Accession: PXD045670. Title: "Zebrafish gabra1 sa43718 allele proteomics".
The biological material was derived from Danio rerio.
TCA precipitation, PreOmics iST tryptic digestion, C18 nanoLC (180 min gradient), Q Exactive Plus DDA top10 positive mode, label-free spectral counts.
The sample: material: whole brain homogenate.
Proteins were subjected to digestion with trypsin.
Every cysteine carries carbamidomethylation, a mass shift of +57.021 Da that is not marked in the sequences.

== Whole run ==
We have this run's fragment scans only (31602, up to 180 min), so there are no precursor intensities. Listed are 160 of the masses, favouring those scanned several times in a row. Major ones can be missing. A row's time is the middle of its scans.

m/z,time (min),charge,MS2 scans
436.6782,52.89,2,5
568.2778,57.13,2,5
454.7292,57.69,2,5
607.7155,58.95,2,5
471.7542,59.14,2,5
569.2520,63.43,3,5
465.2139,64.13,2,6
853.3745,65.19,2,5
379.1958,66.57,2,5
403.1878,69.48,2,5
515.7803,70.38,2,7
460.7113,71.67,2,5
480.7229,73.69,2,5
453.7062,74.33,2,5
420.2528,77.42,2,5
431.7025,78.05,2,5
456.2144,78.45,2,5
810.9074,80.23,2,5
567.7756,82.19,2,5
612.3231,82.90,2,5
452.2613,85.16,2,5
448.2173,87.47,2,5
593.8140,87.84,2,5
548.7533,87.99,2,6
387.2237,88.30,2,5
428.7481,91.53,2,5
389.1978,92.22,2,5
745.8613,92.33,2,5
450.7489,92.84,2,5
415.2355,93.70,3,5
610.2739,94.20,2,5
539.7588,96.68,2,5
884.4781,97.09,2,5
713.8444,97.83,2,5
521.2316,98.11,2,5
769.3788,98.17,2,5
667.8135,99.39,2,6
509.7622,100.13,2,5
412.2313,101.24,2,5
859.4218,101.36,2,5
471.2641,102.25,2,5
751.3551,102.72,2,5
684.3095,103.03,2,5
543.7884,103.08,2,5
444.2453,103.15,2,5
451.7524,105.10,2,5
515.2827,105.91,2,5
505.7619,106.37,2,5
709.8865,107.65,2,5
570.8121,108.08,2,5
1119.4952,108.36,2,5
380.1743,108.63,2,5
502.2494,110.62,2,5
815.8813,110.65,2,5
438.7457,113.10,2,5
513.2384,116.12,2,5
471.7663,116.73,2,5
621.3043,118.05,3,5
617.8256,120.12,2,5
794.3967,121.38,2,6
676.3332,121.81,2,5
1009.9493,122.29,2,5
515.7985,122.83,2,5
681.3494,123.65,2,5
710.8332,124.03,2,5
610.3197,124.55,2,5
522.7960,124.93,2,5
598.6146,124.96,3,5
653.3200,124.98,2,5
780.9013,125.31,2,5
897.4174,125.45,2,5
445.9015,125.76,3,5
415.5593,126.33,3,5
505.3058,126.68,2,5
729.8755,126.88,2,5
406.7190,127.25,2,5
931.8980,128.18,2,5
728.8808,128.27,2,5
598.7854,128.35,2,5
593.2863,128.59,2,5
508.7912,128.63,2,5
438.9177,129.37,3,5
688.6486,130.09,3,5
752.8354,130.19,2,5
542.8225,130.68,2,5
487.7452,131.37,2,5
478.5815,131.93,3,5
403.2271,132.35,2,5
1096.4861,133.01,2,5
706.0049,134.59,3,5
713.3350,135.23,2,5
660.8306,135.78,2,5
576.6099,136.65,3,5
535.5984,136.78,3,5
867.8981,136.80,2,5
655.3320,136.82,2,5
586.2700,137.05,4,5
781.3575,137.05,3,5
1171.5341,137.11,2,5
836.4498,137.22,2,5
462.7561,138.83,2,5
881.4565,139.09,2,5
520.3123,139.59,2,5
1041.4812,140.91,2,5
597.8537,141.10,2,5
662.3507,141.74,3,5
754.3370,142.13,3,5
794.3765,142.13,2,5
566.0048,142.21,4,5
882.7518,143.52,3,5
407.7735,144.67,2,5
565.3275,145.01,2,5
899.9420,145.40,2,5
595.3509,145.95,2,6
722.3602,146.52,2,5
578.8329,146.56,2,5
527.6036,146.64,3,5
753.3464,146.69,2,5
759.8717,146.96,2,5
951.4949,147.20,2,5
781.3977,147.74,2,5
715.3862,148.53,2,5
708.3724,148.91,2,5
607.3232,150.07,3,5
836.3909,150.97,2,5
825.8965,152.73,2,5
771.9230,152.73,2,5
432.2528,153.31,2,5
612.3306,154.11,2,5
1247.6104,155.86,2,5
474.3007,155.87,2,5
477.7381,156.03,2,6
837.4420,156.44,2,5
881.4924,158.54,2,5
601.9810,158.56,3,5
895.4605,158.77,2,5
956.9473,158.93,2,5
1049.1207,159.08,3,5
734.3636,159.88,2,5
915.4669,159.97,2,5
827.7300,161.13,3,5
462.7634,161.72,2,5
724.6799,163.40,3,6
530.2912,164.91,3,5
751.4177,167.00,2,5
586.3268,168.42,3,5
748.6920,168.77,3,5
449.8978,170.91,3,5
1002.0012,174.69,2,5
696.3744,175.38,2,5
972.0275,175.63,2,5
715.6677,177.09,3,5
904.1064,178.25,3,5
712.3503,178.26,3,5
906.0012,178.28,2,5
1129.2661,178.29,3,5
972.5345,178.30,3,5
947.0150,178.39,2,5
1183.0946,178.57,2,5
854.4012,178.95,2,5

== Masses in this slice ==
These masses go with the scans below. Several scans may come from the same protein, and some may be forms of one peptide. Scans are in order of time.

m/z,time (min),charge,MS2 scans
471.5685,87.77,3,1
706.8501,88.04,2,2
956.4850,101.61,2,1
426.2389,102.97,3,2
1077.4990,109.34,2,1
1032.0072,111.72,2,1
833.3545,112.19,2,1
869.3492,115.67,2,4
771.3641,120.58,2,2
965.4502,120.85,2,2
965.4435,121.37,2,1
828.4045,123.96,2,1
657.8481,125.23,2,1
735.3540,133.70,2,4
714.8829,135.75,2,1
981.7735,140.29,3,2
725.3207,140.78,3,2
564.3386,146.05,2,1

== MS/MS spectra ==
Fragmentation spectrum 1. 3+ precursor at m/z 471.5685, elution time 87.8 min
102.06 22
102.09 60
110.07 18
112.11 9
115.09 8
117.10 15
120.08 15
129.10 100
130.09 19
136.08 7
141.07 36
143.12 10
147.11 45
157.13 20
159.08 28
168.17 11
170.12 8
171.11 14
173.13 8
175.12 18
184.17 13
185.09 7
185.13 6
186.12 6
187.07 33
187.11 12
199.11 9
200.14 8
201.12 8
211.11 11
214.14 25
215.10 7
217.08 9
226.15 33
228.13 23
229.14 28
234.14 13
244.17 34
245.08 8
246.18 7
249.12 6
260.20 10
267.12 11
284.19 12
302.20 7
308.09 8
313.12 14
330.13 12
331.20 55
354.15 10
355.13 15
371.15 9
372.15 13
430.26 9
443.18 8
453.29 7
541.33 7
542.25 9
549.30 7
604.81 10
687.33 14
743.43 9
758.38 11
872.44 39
Peak assignments:
* 147.11 = y1 +K
* 234.14 = y2 +S
* 331.20 = y3 +P
* 430.26 = y4 +V
* 872.44 = y8
* 549.30 = y10 2+ +PK
* 187.07 = b2 +AD
* 129.10 = y1-H2O
* 130.09 = y1-NH3
* 604.81 = y11-H2O 2+
* 159.08 = a2
* 443.18 = internal PSEE
* 542.25 = internal PSEEV
* 102.06 = Imm-E
Possible peptides:
1. ADEPKPSEEVPSK	confident, 99%
Source protein: A kinase (PRKA) anchor protein 12b (akap12b, A0A0R4IC31)

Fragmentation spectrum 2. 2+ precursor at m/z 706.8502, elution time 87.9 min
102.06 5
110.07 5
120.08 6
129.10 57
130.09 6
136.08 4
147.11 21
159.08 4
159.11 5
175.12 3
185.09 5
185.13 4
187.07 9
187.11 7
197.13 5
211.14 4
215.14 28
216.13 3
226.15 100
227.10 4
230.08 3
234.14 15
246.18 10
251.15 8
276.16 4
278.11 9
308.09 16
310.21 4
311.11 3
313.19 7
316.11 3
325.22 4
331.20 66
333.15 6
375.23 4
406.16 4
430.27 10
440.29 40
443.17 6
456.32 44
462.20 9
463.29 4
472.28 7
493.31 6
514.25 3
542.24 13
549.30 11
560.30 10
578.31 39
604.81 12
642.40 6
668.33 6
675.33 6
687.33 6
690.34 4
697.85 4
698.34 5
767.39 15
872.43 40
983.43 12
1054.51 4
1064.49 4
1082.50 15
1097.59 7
The same neutral mass as scan 1, in a different charge state and at about the same time. The peaks in common include scan 1's b2, y1, y2, y3, y4, y8 and y10 2+.
Peak assignments:
* 147.11 = y1 +K
* 234.14 = y2 +S
* 331.20 = y3 +P
* 430.27 = y4 +V
* 872.43 = y8
* 549.30 = y10 2+ +PK
* 187.07 = b2 +AD
* 316.11 = b3 +E
* 983.43 = b9
* 1082.50 = b10 +V
* 129.10 = y1-H2O
* 130.09 = y1-NH3
* 216.13 = y2-H2O
* 313.19 = y3-H2O
* 604.81 = y11-H2O 2+
* 1064.49 = b10-H2O
* 159.08 = a2
* 1054.51 = a10
* 697.85 = p-H2O 2+
* 698.34 = p-NH3 2+
* 443.17 = internal PSEE
* 542.24 = internal PSEEV
* 668.33 = internal PKPSEE
* 102.06 = Imm-E
Possible peptides:
1. ADEPKPSEEVPSK	confident, 99%
Source protein: A kinase (PRKA) anchor protein 12b (akap12b, A0A0R4IC31)

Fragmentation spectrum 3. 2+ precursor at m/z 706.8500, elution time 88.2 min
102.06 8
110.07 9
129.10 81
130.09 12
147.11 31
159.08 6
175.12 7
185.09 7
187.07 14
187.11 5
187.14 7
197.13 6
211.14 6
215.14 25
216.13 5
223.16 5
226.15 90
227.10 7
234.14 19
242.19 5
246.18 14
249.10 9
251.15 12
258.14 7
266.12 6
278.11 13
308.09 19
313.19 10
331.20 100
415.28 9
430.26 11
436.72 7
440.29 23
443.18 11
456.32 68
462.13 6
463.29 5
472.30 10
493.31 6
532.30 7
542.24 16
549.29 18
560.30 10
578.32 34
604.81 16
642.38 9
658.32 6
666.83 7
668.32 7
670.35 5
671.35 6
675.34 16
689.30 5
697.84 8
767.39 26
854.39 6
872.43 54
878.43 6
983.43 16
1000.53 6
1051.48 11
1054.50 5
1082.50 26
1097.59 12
The same precursor as scan 2 and at about the same time. Recurring here: that scan's b9, b10, y1, y2, y3, y4, y8 and y10 2+.
Peak assignments:
* 147.11 = y1 +K
* 234.14 = y2 +S
* 331.20 = y3 +P
* 430.26 = y4 +V
* 872.43 = y8
* 436.72 = y8 2+
* 1000.53 = y9 +K
* 1097.59 = y10 +P
* 549.29 = y10 2+
* 187.07 = b2 +AD
* 854.39 = b8
* 983.43 = b9 +E
* 1082.50 = b10 +V
* 129.10 = y1-H2O
* 130.09 = y1-NH3
* 216.13 = y2-H2O
* 313.19 = y3-H2O
* 670.35 = y6-H2O
* 604.81 = y11-H2O 2+
* 159.08 = a2
* 1054.50 = a10
* 697.84 = p-H2O 2+
* 443.18 = internal PSEE
* 542.24 = internal PSEEV
* 668.32 = internal PKPSEE
* 102.06 = Imm-E
Possible peptides:
1. ADEPKPSEEVPSK	confident, 99%
Source protein: A kinase (PRKA) anchor protein 12b (akap12b, A0A0R4IC31)

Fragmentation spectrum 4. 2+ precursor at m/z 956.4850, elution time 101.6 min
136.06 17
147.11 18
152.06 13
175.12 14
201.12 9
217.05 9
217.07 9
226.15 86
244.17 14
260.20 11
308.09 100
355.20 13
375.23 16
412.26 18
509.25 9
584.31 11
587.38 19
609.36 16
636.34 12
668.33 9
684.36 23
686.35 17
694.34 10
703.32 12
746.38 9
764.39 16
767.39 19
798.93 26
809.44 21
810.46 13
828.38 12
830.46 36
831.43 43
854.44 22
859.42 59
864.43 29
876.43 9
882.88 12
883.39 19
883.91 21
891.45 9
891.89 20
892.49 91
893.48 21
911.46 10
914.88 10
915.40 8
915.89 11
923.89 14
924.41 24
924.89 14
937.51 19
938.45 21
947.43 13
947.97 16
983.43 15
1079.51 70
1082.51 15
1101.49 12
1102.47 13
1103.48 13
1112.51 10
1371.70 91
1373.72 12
Compared with scan 2, this peptide measures about 499.27 Da heavier. The peaks in common include that scan's b9, b10 and y1. Moved by the same mass, divided by the ion's charge: scan 2's y3 to 830.46 (y7 here), y8 to 1371.70 (y12 here), y10 2+ to 798.93 (y14 2+ here).
Peak assignments:
* 147.11 = y1 +K
* 260.20 = y2 +L
* 830.46 = y7
* 1371.70 = y12
* 686.35 = y12 2+
* 798.93 = y14 2+ +PK
* 983.43 = b9
* 1082.51 = b10 +V
* 854.44 = y15-H2O 2+
* 947.97 = p-NH3 2+
Possible peptides:
1. ADEPKPSEEVPSKEELK	probable, 90%
Source protein: A kinase (PRKA) anchor protein 12b (akap12b, A0A0R4IC31)

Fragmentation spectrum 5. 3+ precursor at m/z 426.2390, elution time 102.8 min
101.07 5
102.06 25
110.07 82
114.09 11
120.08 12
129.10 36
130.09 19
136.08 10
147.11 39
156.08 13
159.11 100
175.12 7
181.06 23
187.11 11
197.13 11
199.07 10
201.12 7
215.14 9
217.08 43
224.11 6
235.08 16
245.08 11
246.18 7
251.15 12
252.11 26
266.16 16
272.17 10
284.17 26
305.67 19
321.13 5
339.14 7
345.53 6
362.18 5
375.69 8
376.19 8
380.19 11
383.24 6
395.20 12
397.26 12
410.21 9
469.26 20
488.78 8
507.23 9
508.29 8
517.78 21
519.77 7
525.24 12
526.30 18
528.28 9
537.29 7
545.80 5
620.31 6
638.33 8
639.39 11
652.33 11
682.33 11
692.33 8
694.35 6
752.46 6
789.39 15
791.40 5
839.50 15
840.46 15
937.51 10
Peak assignments:
* 147.11 = y1 +K
* 284.17 = y2 +H
* 397.26 = y3 +L
* 526.30 = y4 +E
* 639.39 = y5 +L
* 752.46 = y6 +L
* 839.50 = y7 +S
* 488.78 = y8 2+ +H
* 545.80 = y9 2+ +N
* 187.11 = b2 +SV
* 525.24 = b5 +NHS
* 638.33 = b6 +L
* 129.10 = y1-H2O
* 130.09 = y1-NH3
* 266.16 = y2-H2O
* 508.29 = y4-H2O
* 537.29 = y9-NH3 2+
* 507.23 = b5-H2O
* 620.31 = b6-H2O
* 159.11 = a2
* 201.12 = internal SL
* 224.11 = internal NH-CO
* 251.15 = internal LH
* 252.11 = internal NH
* 321.13 = internal NHS-H2O
* 339.14 = internal NHS
* 362.18 = internal ELH-H2O
* 380.19 = internal ELH
* 102.06 = Imm-E
* 110.07 = Imm-H
Possible peptides:
1. SVNHSLLELHK	confident, 99%
Source protein: Ferritin (fth1a, Q9DDT0)

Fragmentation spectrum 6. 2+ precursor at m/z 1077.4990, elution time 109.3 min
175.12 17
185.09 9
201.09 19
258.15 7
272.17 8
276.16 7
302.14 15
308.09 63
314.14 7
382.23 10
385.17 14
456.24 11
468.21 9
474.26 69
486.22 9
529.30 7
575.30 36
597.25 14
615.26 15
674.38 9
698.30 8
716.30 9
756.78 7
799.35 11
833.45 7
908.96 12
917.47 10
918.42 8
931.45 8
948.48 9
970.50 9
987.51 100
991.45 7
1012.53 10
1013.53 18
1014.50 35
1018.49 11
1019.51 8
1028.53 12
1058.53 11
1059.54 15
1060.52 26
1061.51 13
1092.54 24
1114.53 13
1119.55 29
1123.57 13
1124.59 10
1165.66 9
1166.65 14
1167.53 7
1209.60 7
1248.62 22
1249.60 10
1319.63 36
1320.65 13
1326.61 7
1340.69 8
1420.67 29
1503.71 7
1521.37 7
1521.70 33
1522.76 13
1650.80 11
Peak assignments:
* 276.16 = y2 +EK
* 474.26 = y4 +PT
* 575.30 = y5 +T
* 674.38 = y6 +V
* 917.47 = y8 +NE
* 1018.49 = y9 +T
* 1119.55 = y10 +T
* 1248.62 = y11 +E
* 1319.63 = y12 +A
* 1420.67 = y13 +T
* 1521.70 = y14 +T
* 201.09 = b2 +AE
* 302.14 = b3 +T
* 258.15 = y2-H2O
* 456.24 = y4-H2O
* 1503.71 = y14-H2O
* 918.42 = y17-NH3 2+
* 385.17 = b4-H2O
* 486.22 = b5-H2O
* 615.26 = b6-H2O
* 716.30 = b7-H2O
Possible peptides:
1. AETTTETTAETTNEVTPTEK	confident, 99%
Source protein: A kinase (PRKA) anchor protein 12b (akap12b, A0A0R4IC31)

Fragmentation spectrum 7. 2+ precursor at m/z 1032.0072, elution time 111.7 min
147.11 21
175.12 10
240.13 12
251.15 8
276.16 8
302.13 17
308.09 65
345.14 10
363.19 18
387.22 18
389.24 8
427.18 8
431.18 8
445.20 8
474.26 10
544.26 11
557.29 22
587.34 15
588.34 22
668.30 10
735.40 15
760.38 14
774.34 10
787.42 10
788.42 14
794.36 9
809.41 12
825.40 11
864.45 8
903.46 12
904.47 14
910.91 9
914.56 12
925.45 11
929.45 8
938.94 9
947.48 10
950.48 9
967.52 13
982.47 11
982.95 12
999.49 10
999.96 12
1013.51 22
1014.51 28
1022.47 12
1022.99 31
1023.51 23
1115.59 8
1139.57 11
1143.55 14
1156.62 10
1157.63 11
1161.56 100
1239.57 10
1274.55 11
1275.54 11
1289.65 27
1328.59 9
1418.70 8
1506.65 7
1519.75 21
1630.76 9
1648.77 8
Peak assignments:
* 147.11 = y1 +K
* 276.16 = y2 +E
* 363.19 = y3 +S
* 735.40 = y7
* 864.45 = y8 +E
* 1161.56 = y11 +PAE
* 1289.65 = y12 +K
* 1418.70 = y13 +E
* 1519.75 = y14 +T
* 760.38 = y14 2+
* 1648.77 = y15 +E
* 938.94 = y17 2+ +DI
* 982.47 = y18 2+ +S
* 302.13 = b3 +VSD
* 544.26 = b5 +IE
* 774.34 = b7 +TE
* 999.49 = b9 +KP
* 794.36 = b15 2+
* 1143.55 = y11-H2O
* 1630.76 = y15-H2O
* 1022.99 = p-H2O 2+
* 1023.51 = p-NH3 2+
* 427.18 = internal PAEE
* 431.18 = internal AEET
Possible peptides:
1. VSDIETEKPAEETGTISEK	confident, 99%
Source protein: A kinase (PRKA) anchor protein 12b (akap12b, A0A0R4IC31)

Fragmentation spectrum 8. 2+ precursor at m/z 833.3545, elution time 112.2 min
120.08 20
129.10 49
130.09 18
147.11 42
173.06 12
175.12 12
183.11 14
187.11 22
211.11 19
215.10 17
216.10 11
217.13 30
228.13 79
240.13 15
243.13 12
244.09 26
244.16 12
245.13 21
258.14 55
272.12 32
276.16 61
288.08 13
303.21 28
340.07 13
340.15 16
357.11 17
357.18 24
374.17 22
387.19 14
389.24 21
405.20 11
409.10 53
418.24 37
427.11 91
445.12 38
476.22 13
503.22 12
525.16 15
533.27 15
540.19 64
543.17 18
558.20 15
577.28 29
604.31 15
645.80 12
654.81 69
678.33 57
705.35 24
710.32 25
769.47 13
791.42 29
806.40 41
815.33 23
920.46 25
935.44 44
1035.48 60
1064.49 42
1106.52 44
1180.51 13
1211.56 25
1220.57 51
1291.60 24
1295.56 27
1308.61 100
Peak assignments:
* 147.11 = y1 +K
* 276.16 = y2 +E
* 405.20 = y3 +E
* 577.28 = y5 +TA
* 678.33 = y6 +T
* 791.42 = y7 +I
* 920.46 = y8 +E
* 1035.48 = y9 +D
* 1106.52 = y10 +A
* 1220.57 = y11 +N
* 1291.60 = y12 +A
* 173.06 = b2 +GD
* 288.08 = b3 +D
* 129.10 = y1-H2O
* 130.09 = y1-NH3
* 258.14 = y2-H2O
* 387.19 = y3-H2O
* 357.11 = b4-H2O
* 543.17 = b6-NH3
Possible peptides:
1. GDDSANADEITTAEEK	confident, 99%
Source protein: A kinase (PRKA) anchor protein 12b (akap12b, A0A0R4IC31)
Probably mixed in: LNEPFEETTADDRK, charge 2, m/z 832.89; its peaks: b2 228.13, y2 303.21, b3 357.18, y3 418.24, y4 533.27, y6 705.35, y7 806.40, y8 935.44, y9 1064.49, y10 1211.56, y11 1308.61

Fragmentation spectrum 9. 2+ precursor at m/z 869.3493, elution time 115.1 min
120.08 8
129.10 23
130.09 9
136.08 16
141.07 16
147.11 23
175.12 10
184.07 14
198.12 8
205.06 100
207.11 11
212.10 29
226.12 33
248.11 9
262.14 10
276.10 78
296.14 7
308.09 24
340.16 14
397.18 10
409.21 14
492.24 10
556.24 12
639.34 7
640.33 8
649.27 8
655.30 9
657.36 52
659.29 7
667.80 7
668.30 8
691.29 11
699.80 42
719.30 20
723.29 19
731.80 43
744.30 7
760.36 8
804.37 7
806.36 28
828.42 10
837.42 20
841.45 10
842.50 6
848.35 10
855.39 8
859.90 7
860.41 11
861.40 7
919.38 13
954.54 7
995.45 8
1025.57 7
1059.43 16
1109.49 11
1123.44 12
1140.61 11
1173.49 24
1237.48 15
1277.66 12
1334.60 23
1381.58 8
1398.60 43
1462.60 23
Peak assignments:
* 147.11 = y1 +K
* 262.14 = y2 +D
* 409.21 = y3 +F
* 1123.44 = y9
* 1237.48 = y10 +N
* 1462.60 = y12 +PQ
* 731.80 = y12 2+
* 205.06 = b2 +M(ox)G
* 276.10 = b3 +A
* 129.10 = y1-H2O
* 130.09 = y1-NH3
* 723.29 = y12-NH3 2+
* 141.07 = b2-CH4SO
* 212.10 = b3-CH4SO
* 248.11 = a3
* 226.12 = internal GAP
* 397.18 = internal PQNG
* 120.08 = Imm-F
* 136.08 = Imm-Y
Possible peptides:
1. M(ox)GAPQNGM(diox)AEYMFDK	possible, 55%
2. M(ox)GAPQNGMAEYM(diox)FDK	unlikely, 30%
Localization is not certain.
Source protein: Ferritin (fth1a, Q9DDT0)

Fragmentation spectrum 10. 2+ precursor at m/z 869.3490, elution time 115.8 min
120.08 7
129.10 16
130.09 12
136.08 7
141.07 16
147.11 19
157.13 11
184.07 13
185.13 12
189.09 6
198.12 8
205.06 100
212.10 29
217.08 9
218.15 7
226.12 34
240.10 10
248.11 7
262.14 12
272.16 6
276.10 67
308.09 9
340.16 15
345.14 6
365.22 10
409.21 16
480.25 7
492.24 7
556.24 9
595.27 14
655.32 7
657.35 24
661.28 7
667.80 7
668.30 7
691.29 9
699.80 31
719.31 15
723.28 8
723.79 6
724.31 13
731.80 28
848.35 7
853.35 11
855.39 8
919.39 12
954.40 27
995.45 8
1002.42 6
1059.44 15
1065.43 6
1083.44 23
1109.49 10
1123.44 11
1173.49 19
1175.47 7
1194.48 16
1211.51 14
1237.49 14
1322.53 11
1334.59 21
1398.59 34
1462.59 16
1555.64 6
Peak assignments:
* 147.11 = y1 +K
* 262.14 = y2 +D
* 409.21 = y3 +F
* 1123.44 = y9
* 1237.49 = y10 +N
* 1462.59 = y12 +PQ
* 731.80 = y12 2+
* 205.06 = b2 +M(ox)G
* 276.10 = b3 +A
* 129.10 = y1-H2O
* 130.09 = y1-NH3
* 141.07 = b2-CH4SO
* 212.10 = b3-CH4SO
* 248.11 = a3
* 226.12 = internal GAP
* 340.16 = internal PQN
* 120.08 = Imm-F
* 136.08 = Imm-Y
Possible peptides:
1. M(ox)GAPQNGM(diox)AEYMFDK	possible, 50%
2. M(ox)GAPQNGMAEYM(diox)FDK	unlikely, 35%
Localization is not certain.
Source protein: Ferritin (fth1a, Q9DDT0)

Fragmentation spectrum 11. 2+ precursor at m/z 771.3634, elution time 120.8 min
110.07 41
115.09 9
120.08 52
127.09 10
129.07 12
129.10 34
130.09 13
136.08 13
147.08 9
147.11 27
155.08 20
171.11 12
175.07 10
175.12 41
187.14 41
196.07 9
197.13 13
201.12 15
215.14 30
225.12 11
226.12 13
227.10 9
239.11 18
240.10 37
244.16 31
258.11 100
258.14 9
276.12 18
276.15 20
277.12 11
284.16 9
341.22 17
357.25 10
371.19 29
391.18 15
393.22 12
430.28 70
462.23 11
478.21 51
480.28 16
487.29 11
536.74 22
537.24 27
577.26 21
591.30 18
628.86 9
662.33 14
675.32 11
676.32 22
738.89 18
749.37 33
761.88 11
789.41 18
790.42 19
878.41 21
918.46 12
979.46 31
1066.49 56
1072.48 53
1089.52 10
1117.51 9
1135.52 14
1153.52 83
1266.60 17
Peak assignments:
* 147.11 = y1 +K
* 276.15 = y2 +E
* 391.18 = y3 +D
* 478.21 = y4 +S
* 591.30 = y5 +I
* 662.33 = y6 +A
* 749.37 = y7 +S
* 878.41 = y8 +E
* 979.46 = y9 +T
* 1066.49 = y10 +S
* 1153.52 = y11 +S
* 577.26 = y11 2+
* 1266.60 = y12 +L
* 175.07 = b2 +SS
* 276.12 = b3 +T
* 129.10 = y1-H2O
* 130.09 = y1-NH3
* 258.14 = y2-H2O
* 1135.52 = y11-H2O
* 675.32 = y13-H2O 2+
* 258.11 = b3-H2O
* 371.19 = b4-H2O
* 147.08 = a2
* 187.14 = internal TL-CO
* 197.13 = internal TL-H2O
* 201.12 = internal LS
* 215.14 = internal TL
Possible peptides:
1. SSTLSSTESAISDEK	confident, 99%
Source protein: A kinase (PRKA) anchor protein 12b (akap12b, A0A0R4IC31)

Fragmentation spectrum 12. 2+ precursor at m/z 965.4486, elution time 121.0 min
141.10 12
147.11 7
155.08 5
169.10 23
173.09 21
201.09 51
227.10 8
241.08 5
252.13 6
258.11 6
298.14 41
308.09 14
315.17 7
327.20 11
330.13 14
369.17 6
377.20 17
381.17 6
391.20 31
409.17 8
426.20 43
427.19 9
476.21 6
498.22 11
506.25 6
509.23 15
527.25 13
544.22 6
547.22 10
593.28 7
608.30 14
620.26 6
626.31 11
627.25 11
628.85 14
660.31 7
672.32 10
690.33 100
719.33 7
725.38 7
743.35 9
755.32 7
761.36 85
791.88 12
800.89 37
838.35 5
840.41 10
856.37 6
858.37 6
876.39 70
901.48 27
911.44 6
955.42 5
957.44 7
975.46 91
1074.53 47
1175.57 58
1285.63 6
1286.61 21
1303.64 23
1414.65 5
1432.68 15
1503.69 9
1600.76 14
Peak assignments:
* 147.11 = y1 +K
* 377.20 = y3 +TE
* 506.25 = y4 +E
* 593.28 = y5 +S
* 690.33 = y6 +P
* 761.36 = y7 +A
* 876.39 = y8 +D
* 975.46 = y9 +V
* 1074.53 = y10 +V
* 1175.57 = y11 +T
* 1303.64 = y12 +Q
* 1432.68 = y13 +E
* 1600.76 = y15 +PA
* 800.89 = y15 2+
* 201.09 = b2 +AE
* 330.13 = b3 +E
* 498.22 = b5 +PA
* 755.32 = b7 +EQ
* 856.37 = b8 +T
* 955.42 = b9 +V
* 672.32 = y6-H2O
* 743.35 = y7-H2O
* 957.44 = y9-H2O
* 1285.63 = y12-H2O
* 1286.61 = y12-NH3
* 791.88 = y15-H2O 2+
* 409.17 = b4-H2O
* 838.35 = b8-H2O
* 173.09 = a2
* 141.10 = internal PA-CO
* 169.10 = internal PA
* 227.10 = internal EP
* 258.11 = internal EQ
* 298.14 = internal EPA
* 426.20 = internal PAEQ
* 527.25 = internal PAEQT
* 544.22 = internal PSETE
* 626.31 = internal PAEQTV
Possible peptides:
1. AEEPAEQTVVDAPSETEK	confident, 99%
Source protein: A kinase (PRKA) anchor protein 12b (akap12b, A0A0R4IC31)

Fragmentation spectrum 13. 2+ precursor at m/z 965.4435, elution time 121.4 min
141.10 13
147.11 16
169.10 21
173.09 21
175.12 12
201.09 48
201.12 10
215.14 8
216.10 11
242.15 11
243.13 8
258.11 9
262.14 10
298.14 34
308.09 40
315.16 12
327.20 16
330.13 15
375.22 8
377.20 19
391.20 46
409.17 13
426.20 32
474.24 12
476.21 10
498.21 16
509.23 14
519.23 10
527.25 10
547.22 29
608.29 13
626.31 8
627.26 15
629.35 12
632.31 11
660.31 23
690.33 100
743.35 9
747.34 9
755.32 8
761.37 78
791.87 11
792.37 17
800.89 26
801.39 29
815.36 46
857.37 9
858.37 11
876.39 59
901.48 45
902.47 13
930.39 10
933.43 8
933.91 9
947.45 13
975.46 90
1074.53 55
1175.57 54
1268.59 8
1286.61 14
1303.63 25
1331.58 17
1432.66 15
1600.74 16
The same precursor as scan 12 and at about the same time. Shared peaks include scan 12's y7, y8, y9, y10, y11, y12, y13 and y15 2+.
Peak assignments:
* 147.11 = y1 +K
* 377.20 = y3 +TE
* 690.33 = y6 +PSE
* 761.37 = y7 +A
* 876.39 = y8 +D
* 975.46 = y9 +V
* 1074.53 = y10 +V
* 1175.57 = y11 +T
* 1303.63 = y12 +Q
* 1432.66 = y13 +E
* 800.89 = y15 2+ +PA
* 201.09 = b2 +AE
* 330.13 = b3 +E
* 498.21 = b5 +PA
* 627.26 = b6 +E
* 755.32 = b7 +Q
* 743.35 = y7-H2O
* 858.37 = y8-H2O
* 1286.61 = y12-NH3
* 791.87 = y15-H2O 2+
* 792.37 = y15-NH3 2+
* 409.17 = b4-H2O
* 173.09 = a2
* 141.10 = internal PA-CO
* 169.10 = internal PA
* 201.12 = internal TV
* 258.11 = internal EQ
* 298.14 = internal EPA
* 426.20 = internal PAEQ
* 527.25 = internal PAEQT
* 801.39 = y15 2+ isotope
Possible peptides:
1. AEEPAEQTVVDAPSETEK	probable, 90%
Source protein: A kinase (PRKA) anchor protein 12b (akap12b, A0A0R4IC31)

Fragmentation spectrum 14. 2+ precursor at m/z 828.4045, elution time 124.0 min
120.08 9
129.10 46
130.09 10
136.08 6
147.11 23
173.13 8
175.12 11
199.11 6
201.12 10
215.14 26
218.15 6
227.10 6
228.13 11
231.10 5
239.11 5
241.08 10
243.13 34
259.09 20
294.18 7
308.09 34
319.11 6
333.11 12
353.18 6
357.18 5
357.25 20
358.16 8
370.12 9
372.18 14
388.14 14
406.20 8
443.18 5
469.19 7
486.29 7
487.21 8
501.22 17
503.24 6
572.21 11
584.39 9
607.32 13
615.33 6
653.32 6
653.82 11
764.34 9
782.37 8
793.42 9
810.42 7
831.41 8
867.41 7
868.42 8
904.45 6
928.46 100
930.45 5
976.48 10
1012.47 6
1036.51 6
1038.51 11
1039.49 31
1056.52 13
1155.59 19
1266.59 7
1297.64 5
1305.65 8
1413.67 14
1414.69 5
Peak assignments:
* 147.11 = y1 +K
* 357.25 = y3 +PI
* 486.29 = y4 +E
* 615.33 = y5 +E
* 831.41 = y7 +SE
* 928.46 = y8 +P
* 1056.52 = y9 +Q
* 1155.59 = y10 +V
* 1413.67 = y12 +EE
* 243.13 = b2 +IE
* 372.18 = b3 +E
* 501.22 = b4 +E
* 129.10 = y1-H2O
* 130.09 = y1-NH3
* 1038.51 = y9-H2O
* 1039.49 = y9-NH3
* 215.14 = a2
* 199.11 = internal EP-CO
* 227.10 = internal EP
* 228.13 = internal VQ
* 231.10 = internal EE-CO
* 241.08 = internal EE-H2O
* 259.09 = internal EE
* 358.16 = internal EEV
* 370.12 = internal EEE-H2O
* 388.14 = internal EEE
* 443.18 = internal PSEE
* 487.21 = internal EEEV
Possible peptides:
1. IEEEVQPSEEEPIK	confident, 99%
Source protein: A kinase (PRKA) anchor protein 12b (akap12b, A0A0R4IC31)
Probably mixed in: IENNM(ox)DQSVGFVER, charge 2, m/z 827.38; its peaks: y1 175.12, b3 357.18, y5 607.32, y7 793.42, y9 1036.51

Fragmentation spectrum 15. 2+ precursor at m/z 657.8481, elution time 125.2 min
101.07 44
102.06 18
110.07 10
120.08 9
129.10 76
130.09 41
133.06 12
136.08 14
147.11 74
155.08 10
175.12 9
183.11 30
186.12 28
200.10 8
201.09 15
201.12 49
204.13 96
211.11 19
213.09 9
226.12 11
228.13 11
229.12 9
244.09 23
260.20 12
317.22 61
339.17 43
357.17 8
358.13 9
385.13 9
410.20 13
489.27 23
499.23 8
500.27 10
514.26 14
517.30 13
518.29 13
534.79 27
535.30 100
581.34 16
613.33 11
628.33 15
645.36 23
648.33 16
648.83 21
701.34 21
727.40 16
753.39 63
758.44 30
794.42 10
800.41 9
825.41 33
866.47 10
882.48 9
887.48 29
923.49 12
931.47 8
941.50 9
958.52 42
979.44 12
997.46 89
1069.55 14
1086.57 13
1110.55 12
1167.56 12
Peak assignments:
* 147.11 = y1 +K
* 260.20 = y2 +I
* 517.30 = y4 +QE
* 645.36 = y5 +Q
* 758.44 = y6 +I
* 887.48 = y7 +E
* 958.52 = y8 +A
* 1086.57 = y9 +Q
* 229.12 = b2 +EV
* 357.17 = b3 +Q
* 129.10 = y1-H2O
* 130.09 = y1-NH3
* 500.27 = y4-NH3
* 628.33 = y5-NH3
* 1069.55 = y9-NH3
* 534.79 = y9-H2O 2+
* 211.11 = b2-H2O
* 339.17 = b3-H2O
* 102.06 = a1
* 201.12 = a2
* 101.07 = Imm-Q
Possible peptides:
1. EVQAEIQQEIK	confident, 99%
Source protein: A kinase (PRKA) anchor protein 12b (akap12b, A0A0R4IC31)

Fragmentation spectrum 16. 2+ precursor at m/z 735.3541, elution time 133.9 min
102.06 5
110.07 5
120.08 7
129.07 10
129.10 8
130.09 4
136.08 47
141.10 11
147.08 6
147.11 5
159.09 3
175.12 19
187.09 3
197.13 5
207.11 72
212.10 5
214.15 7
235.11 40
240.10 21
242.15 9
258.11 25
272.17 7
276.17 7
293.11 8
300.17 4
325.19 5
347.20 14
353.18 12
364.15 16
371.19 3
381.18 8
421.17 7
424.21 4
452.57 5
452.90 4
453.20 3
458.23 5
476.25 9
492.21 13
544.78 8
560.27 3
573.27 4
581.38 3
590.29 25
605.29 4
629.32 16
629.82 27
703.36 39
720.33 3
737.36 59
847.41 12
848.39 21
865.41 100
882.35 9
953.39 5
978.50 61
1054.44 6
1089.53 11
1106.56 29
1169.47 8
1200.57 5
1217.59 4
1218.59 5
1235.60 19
Peak assignments:
* 175.12 = y1 +R
* 276.17 = y2 +T
* 347.20 = y3 +A
* 476.25 = y4 +E
* 590.29 = y5 +N
* 737.36 = y6 +F
* 865.41 = y7 +Q
* 978.50 = y8 +I
* 1106.56 = y9 +Q
* 1235.60 = y10 +E
* 235.11 = b2 +AY
* 364.15 = b3 +E
* 492.21 = b4 +Q
* 605.29 = b5 +I
* 458.23 = y4-H2O
* 573.27 = y5-NH3
* 720.33 = y6-NH3
* 847.41 = y7-H2O
* 848.39 = y7-NH3
* 424.21 = y7-H2O 2+
* 1089.53 = y9-NH3
* 544.78 = y9-H2O 2+
* 1217.59 = y10-H2O
* 207.11 = a2
* 214.15 = internal QI-CO
* 240.10 = internal EQ-H2O
* 242.15 = internal QI
* 258.11 = internal EQ
* 293.11 = internal YE
* 353.18 = internal EQI-H2O
* 371.19 = internal EQI
* 421.17 = internal YEQ
* 102.06 = Imm-E
* 120.08 = Imm-F
* 136.08 = Imm-Y
* 1218.59 = y10-H2O isotope
Possible peptides:
1. AYEQIQFNEATR	confident, 99%
Source protein: 26S proteasome non-ATPase regulatory subunit 8 (psmd8, Q6IQH4)

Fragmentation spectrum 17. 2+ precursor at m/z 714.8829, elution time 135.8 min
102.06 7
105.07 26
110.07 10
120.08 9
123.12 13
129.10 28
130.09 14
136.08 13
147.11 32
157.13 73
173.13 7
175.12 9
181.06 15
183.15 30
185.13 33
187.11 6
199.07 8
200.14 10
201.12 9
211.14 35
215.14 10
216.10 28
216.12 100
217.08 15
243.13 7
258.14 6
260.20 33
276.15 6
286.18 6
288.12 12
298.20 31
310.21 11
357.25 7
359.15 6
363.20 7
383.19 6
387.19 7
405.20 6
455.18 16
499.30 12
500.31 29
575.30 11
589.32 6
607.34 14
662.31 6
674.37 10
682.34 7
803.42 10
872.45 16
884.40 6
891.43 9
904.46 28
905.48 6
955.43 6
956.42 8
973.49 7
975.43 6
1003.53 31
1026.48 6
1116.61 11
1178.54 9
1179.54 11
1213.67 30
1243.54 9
Peak assignments:
* 147.11 = y1 +K
* 276.15 = y2 +E
* 405.20 = y3 +E
* 575.30 = y5 +AV
* 674.37 = y6 +V
* 803.42 = y7 +E
* 904.46 = y8 +T
* 1003.53 = y9 +V
* 1116.61 = y10 +L
* 1213.67 = y11 +P
* 607.34 = y11 2+
* 216.10 = b2 +SQ
* 129.10 = y1-H2O
* 130.09 = y1-NH3
* 258.14 = y2-H2O
* 387.19 = y3-H2O
* 199.07 = b2-NH3
* 310.21 = internal PLV
* 102.06 = Imm-E
Possible peptides:
1. SQPLVTEVAVEEK	confident, 99%
Source protein: A kinase (PRKA) anchor protein 12b (akap12b, A0A0R4IC31)

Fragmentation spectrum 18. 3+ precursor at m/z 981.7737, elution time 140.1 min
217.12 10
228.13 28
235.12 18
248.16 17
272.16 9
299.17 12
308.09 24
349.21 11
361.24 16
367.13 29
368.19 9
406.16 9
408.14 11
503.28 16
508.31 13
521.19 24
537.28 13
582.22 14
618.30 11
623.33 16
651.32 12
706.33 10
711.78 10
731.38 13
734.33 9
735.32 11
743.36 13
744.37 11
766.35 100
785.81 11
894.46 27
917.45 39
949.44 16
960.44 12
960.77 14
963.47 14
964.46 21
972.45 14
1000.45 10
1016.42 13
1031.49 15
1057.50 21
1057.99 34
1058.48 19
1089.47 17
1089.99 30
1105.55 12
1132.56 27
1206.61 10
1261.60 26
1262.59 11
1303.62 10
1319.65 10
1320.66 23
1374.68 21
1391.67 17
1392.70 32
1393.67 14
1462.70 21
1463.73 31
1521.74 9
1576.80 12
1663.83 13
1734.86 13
Peak assignments:
* 503.28 = y4
* 618.30 = y5 +D
* 731.38 = y6 +L
* 894.46 = y7 +Y
* 1031.49 = y8 +H
* 1132.56 = y9 +T
* 1261.60 = y10 +E
* 1374.68 = y11 +I
* 1521.74 = y12 +F
* 1089.47 = y17 2+
* 272.16 = b3 +LAS
* 537.28 = b5 +QH
* 651.32 = b6 +N
* 766.35 = b7 +D
* 1000.45 = b9 +PH
* 711.78 = b12 2+ +M(ox)CD
* 1016.42 = b17-H2O 2+
* 367.13 = internal HND
Possible peptides:
1. LASQHNDPHM(ox)CDFIETHYLDEQVK	confident, 99%
Source protein: Ferritin (fth1a, Q9DDT0)

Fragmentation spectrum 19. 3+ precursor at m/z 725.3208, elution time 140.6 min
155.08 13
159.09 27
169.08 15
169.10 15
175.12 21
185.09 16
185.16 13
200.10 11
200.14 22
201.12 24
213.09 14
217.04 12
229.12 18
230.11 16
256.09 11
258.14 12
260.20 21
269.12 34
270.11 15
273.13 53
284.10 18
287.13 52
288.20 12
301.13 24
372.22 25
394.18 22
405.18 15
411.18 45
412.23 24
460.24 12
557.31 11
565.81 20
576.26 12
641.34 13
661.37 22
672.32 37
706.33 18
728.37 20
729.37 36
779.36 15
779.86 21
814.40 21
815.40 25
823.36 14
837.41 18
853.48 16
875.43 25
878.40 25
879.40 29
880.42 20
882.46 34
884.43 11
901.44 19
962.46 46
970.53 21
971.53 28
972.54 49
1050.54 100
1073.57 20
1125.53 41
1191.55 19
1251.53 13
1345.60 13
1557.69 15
Peak assignments:
* 412.23 = y3 +HQK
* 641.34 = y5 +TQ
* 728.37 = y6 +S
* 875.43 = y7 +F
* 962.46 = y8 +S
* 1125.53 = y9 +Y
* 1345.60 = y11 +GY
* 1557.69 = y13 +PD
* 779.36 = y13 2+
* 301.13 = b2 +NW
* 258.14 = y2-NH3
* 284.10 = b2-NH3
* 273.13 = a2
* 270.11 = internal PDG
* 394.18 = internal QHQ
* 159.09 = Imm-W
* 779.86 = y13 2+ isotope
Possible peptides:
1. NWTQSPDGYYSFSTQHQK	probable, 90%
Source protein: 26S proteasome non-ATPase regulatory subunit 8 (psmd8, Q6IQH4)

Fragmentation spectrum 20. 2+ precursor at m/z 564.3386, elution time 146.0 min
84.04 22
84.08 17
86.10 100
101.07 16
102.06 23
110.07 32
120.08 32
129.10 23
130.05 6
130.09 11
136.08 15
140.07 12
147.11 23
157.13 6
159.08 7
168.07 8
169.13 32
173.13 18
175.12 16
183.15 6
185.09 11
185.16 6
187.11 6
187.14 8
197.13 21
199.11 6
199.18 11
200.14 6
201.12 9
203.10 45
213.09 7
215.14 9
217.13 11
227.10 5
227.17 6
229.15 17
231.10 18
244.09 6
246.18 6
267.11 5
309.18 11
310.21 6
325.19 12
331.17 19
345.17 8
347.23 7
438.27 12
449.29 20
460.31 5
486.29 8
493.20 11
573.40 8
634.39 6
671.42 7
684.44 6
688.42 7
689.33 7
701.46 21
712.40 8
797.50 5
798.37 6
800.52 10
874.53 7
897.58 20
Peak assignments:
* 147.11 = y1 +K
* 246.18 = y2 +V
* 347.23 = y3 +T
* 460.31 = y4 +L
* 573.40 = y5 +L
* 701.46 = y6 +Q
* 800.52 = y7 +V
* 897.58 = y8 +P
* 449.29 = y8 2+
* 231.10 = b2 +TE
* 129.10 = y1-H2O
* 130.09 = y1-NH3
* 229.15 = y2-NH3
* 213.09 = b2-H2O
* 203.10 = a2
* 325.19 = internal PVQ
* 438.27 = internal PVQL
* 84.04 = Imm-E-H2O
* 84.08 = Imm-K-NH3
* 86.10 = Imm-L/I
* 101.07 = Imm-Q
* 102.06 = Imm-E
Possible peptides:
1. TEPVQLLTVK	confident, 99%
Source protein: A kinase (PRKA) anchor protein 12b (akap12b, A0A0R4IC31)

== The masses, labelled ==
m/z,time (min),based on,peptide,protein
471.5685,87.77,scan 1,ADEPKPSEEVPSK,akap12b
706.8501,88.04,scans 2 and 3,ADEPKPSEEVPSK,akap12b
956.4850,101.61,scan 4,ADEPKPSEEVPSKEELK,akap12b
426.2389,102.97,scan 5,SVNHSLLELHK,fth1a
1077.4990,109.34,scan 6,AETTTETTAETTNEVTPTEK,akap12b
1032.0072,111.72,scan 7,VSDIETEKPAEETGTISEK,akap12b
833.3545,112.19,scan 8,GDDSANADEITTAEEK,akap12b
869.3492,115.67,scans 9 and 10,M(ox)GAPQNGM(diox)AEYMFDK (site uncertain),fth1a
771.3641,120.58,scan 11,SSTLSSTESAISDEK,akap12b
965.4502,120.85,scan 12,AEEPAEQTVVDAPSETEK,akap12b
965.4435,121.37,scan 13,AEEPAEQTVVDAPSETEK,akap12b
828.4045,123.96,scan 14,IEEEVQPSEEEPIK,akap12b
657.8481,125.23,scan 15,EVQAEIQQEIK,akap12b
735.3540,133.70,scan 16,AYEQIQFNEATR,psmd8
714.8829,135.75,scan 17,SQPLVTEVAVEEK,akap12b
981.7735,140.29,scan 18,LASQHNDPHM(ox)CDFIETHYLDEQVK,fth1a
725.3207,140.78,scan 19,NWTQSPDGYYSFSTQHQK,psmd8
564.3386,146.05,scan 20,TEPVQLLTVK,akap12b

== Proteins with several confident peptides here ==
- Scans 1, 2, 3, 4, 6, 7, 8, 11, 12, 13, 14, 15, 17 and 20: 11 peptides of A kinase (PRKA) anchor protein 12b (akap12b, A0A0R4IC31). These scans cover residues 104-119, 154-163, 209-245, 346-365, 563-594, 657-670, 1000-1012 and 1447-1457 of its 1596 residues.
- Scans 5, 9, 10 and 18: 3 peptides of Ferritin (fth1a, Q9DDT0). These scans cover residues 106-140 and 155-169 of its 177 residues.
- Scans 16 and 19: 2 peptides of 26S proteasome non-ATPase regulatory subunit 8 (psmd8, Q6IQH4). These scans cover residues 195-206 and 224-241 of its 267 residues.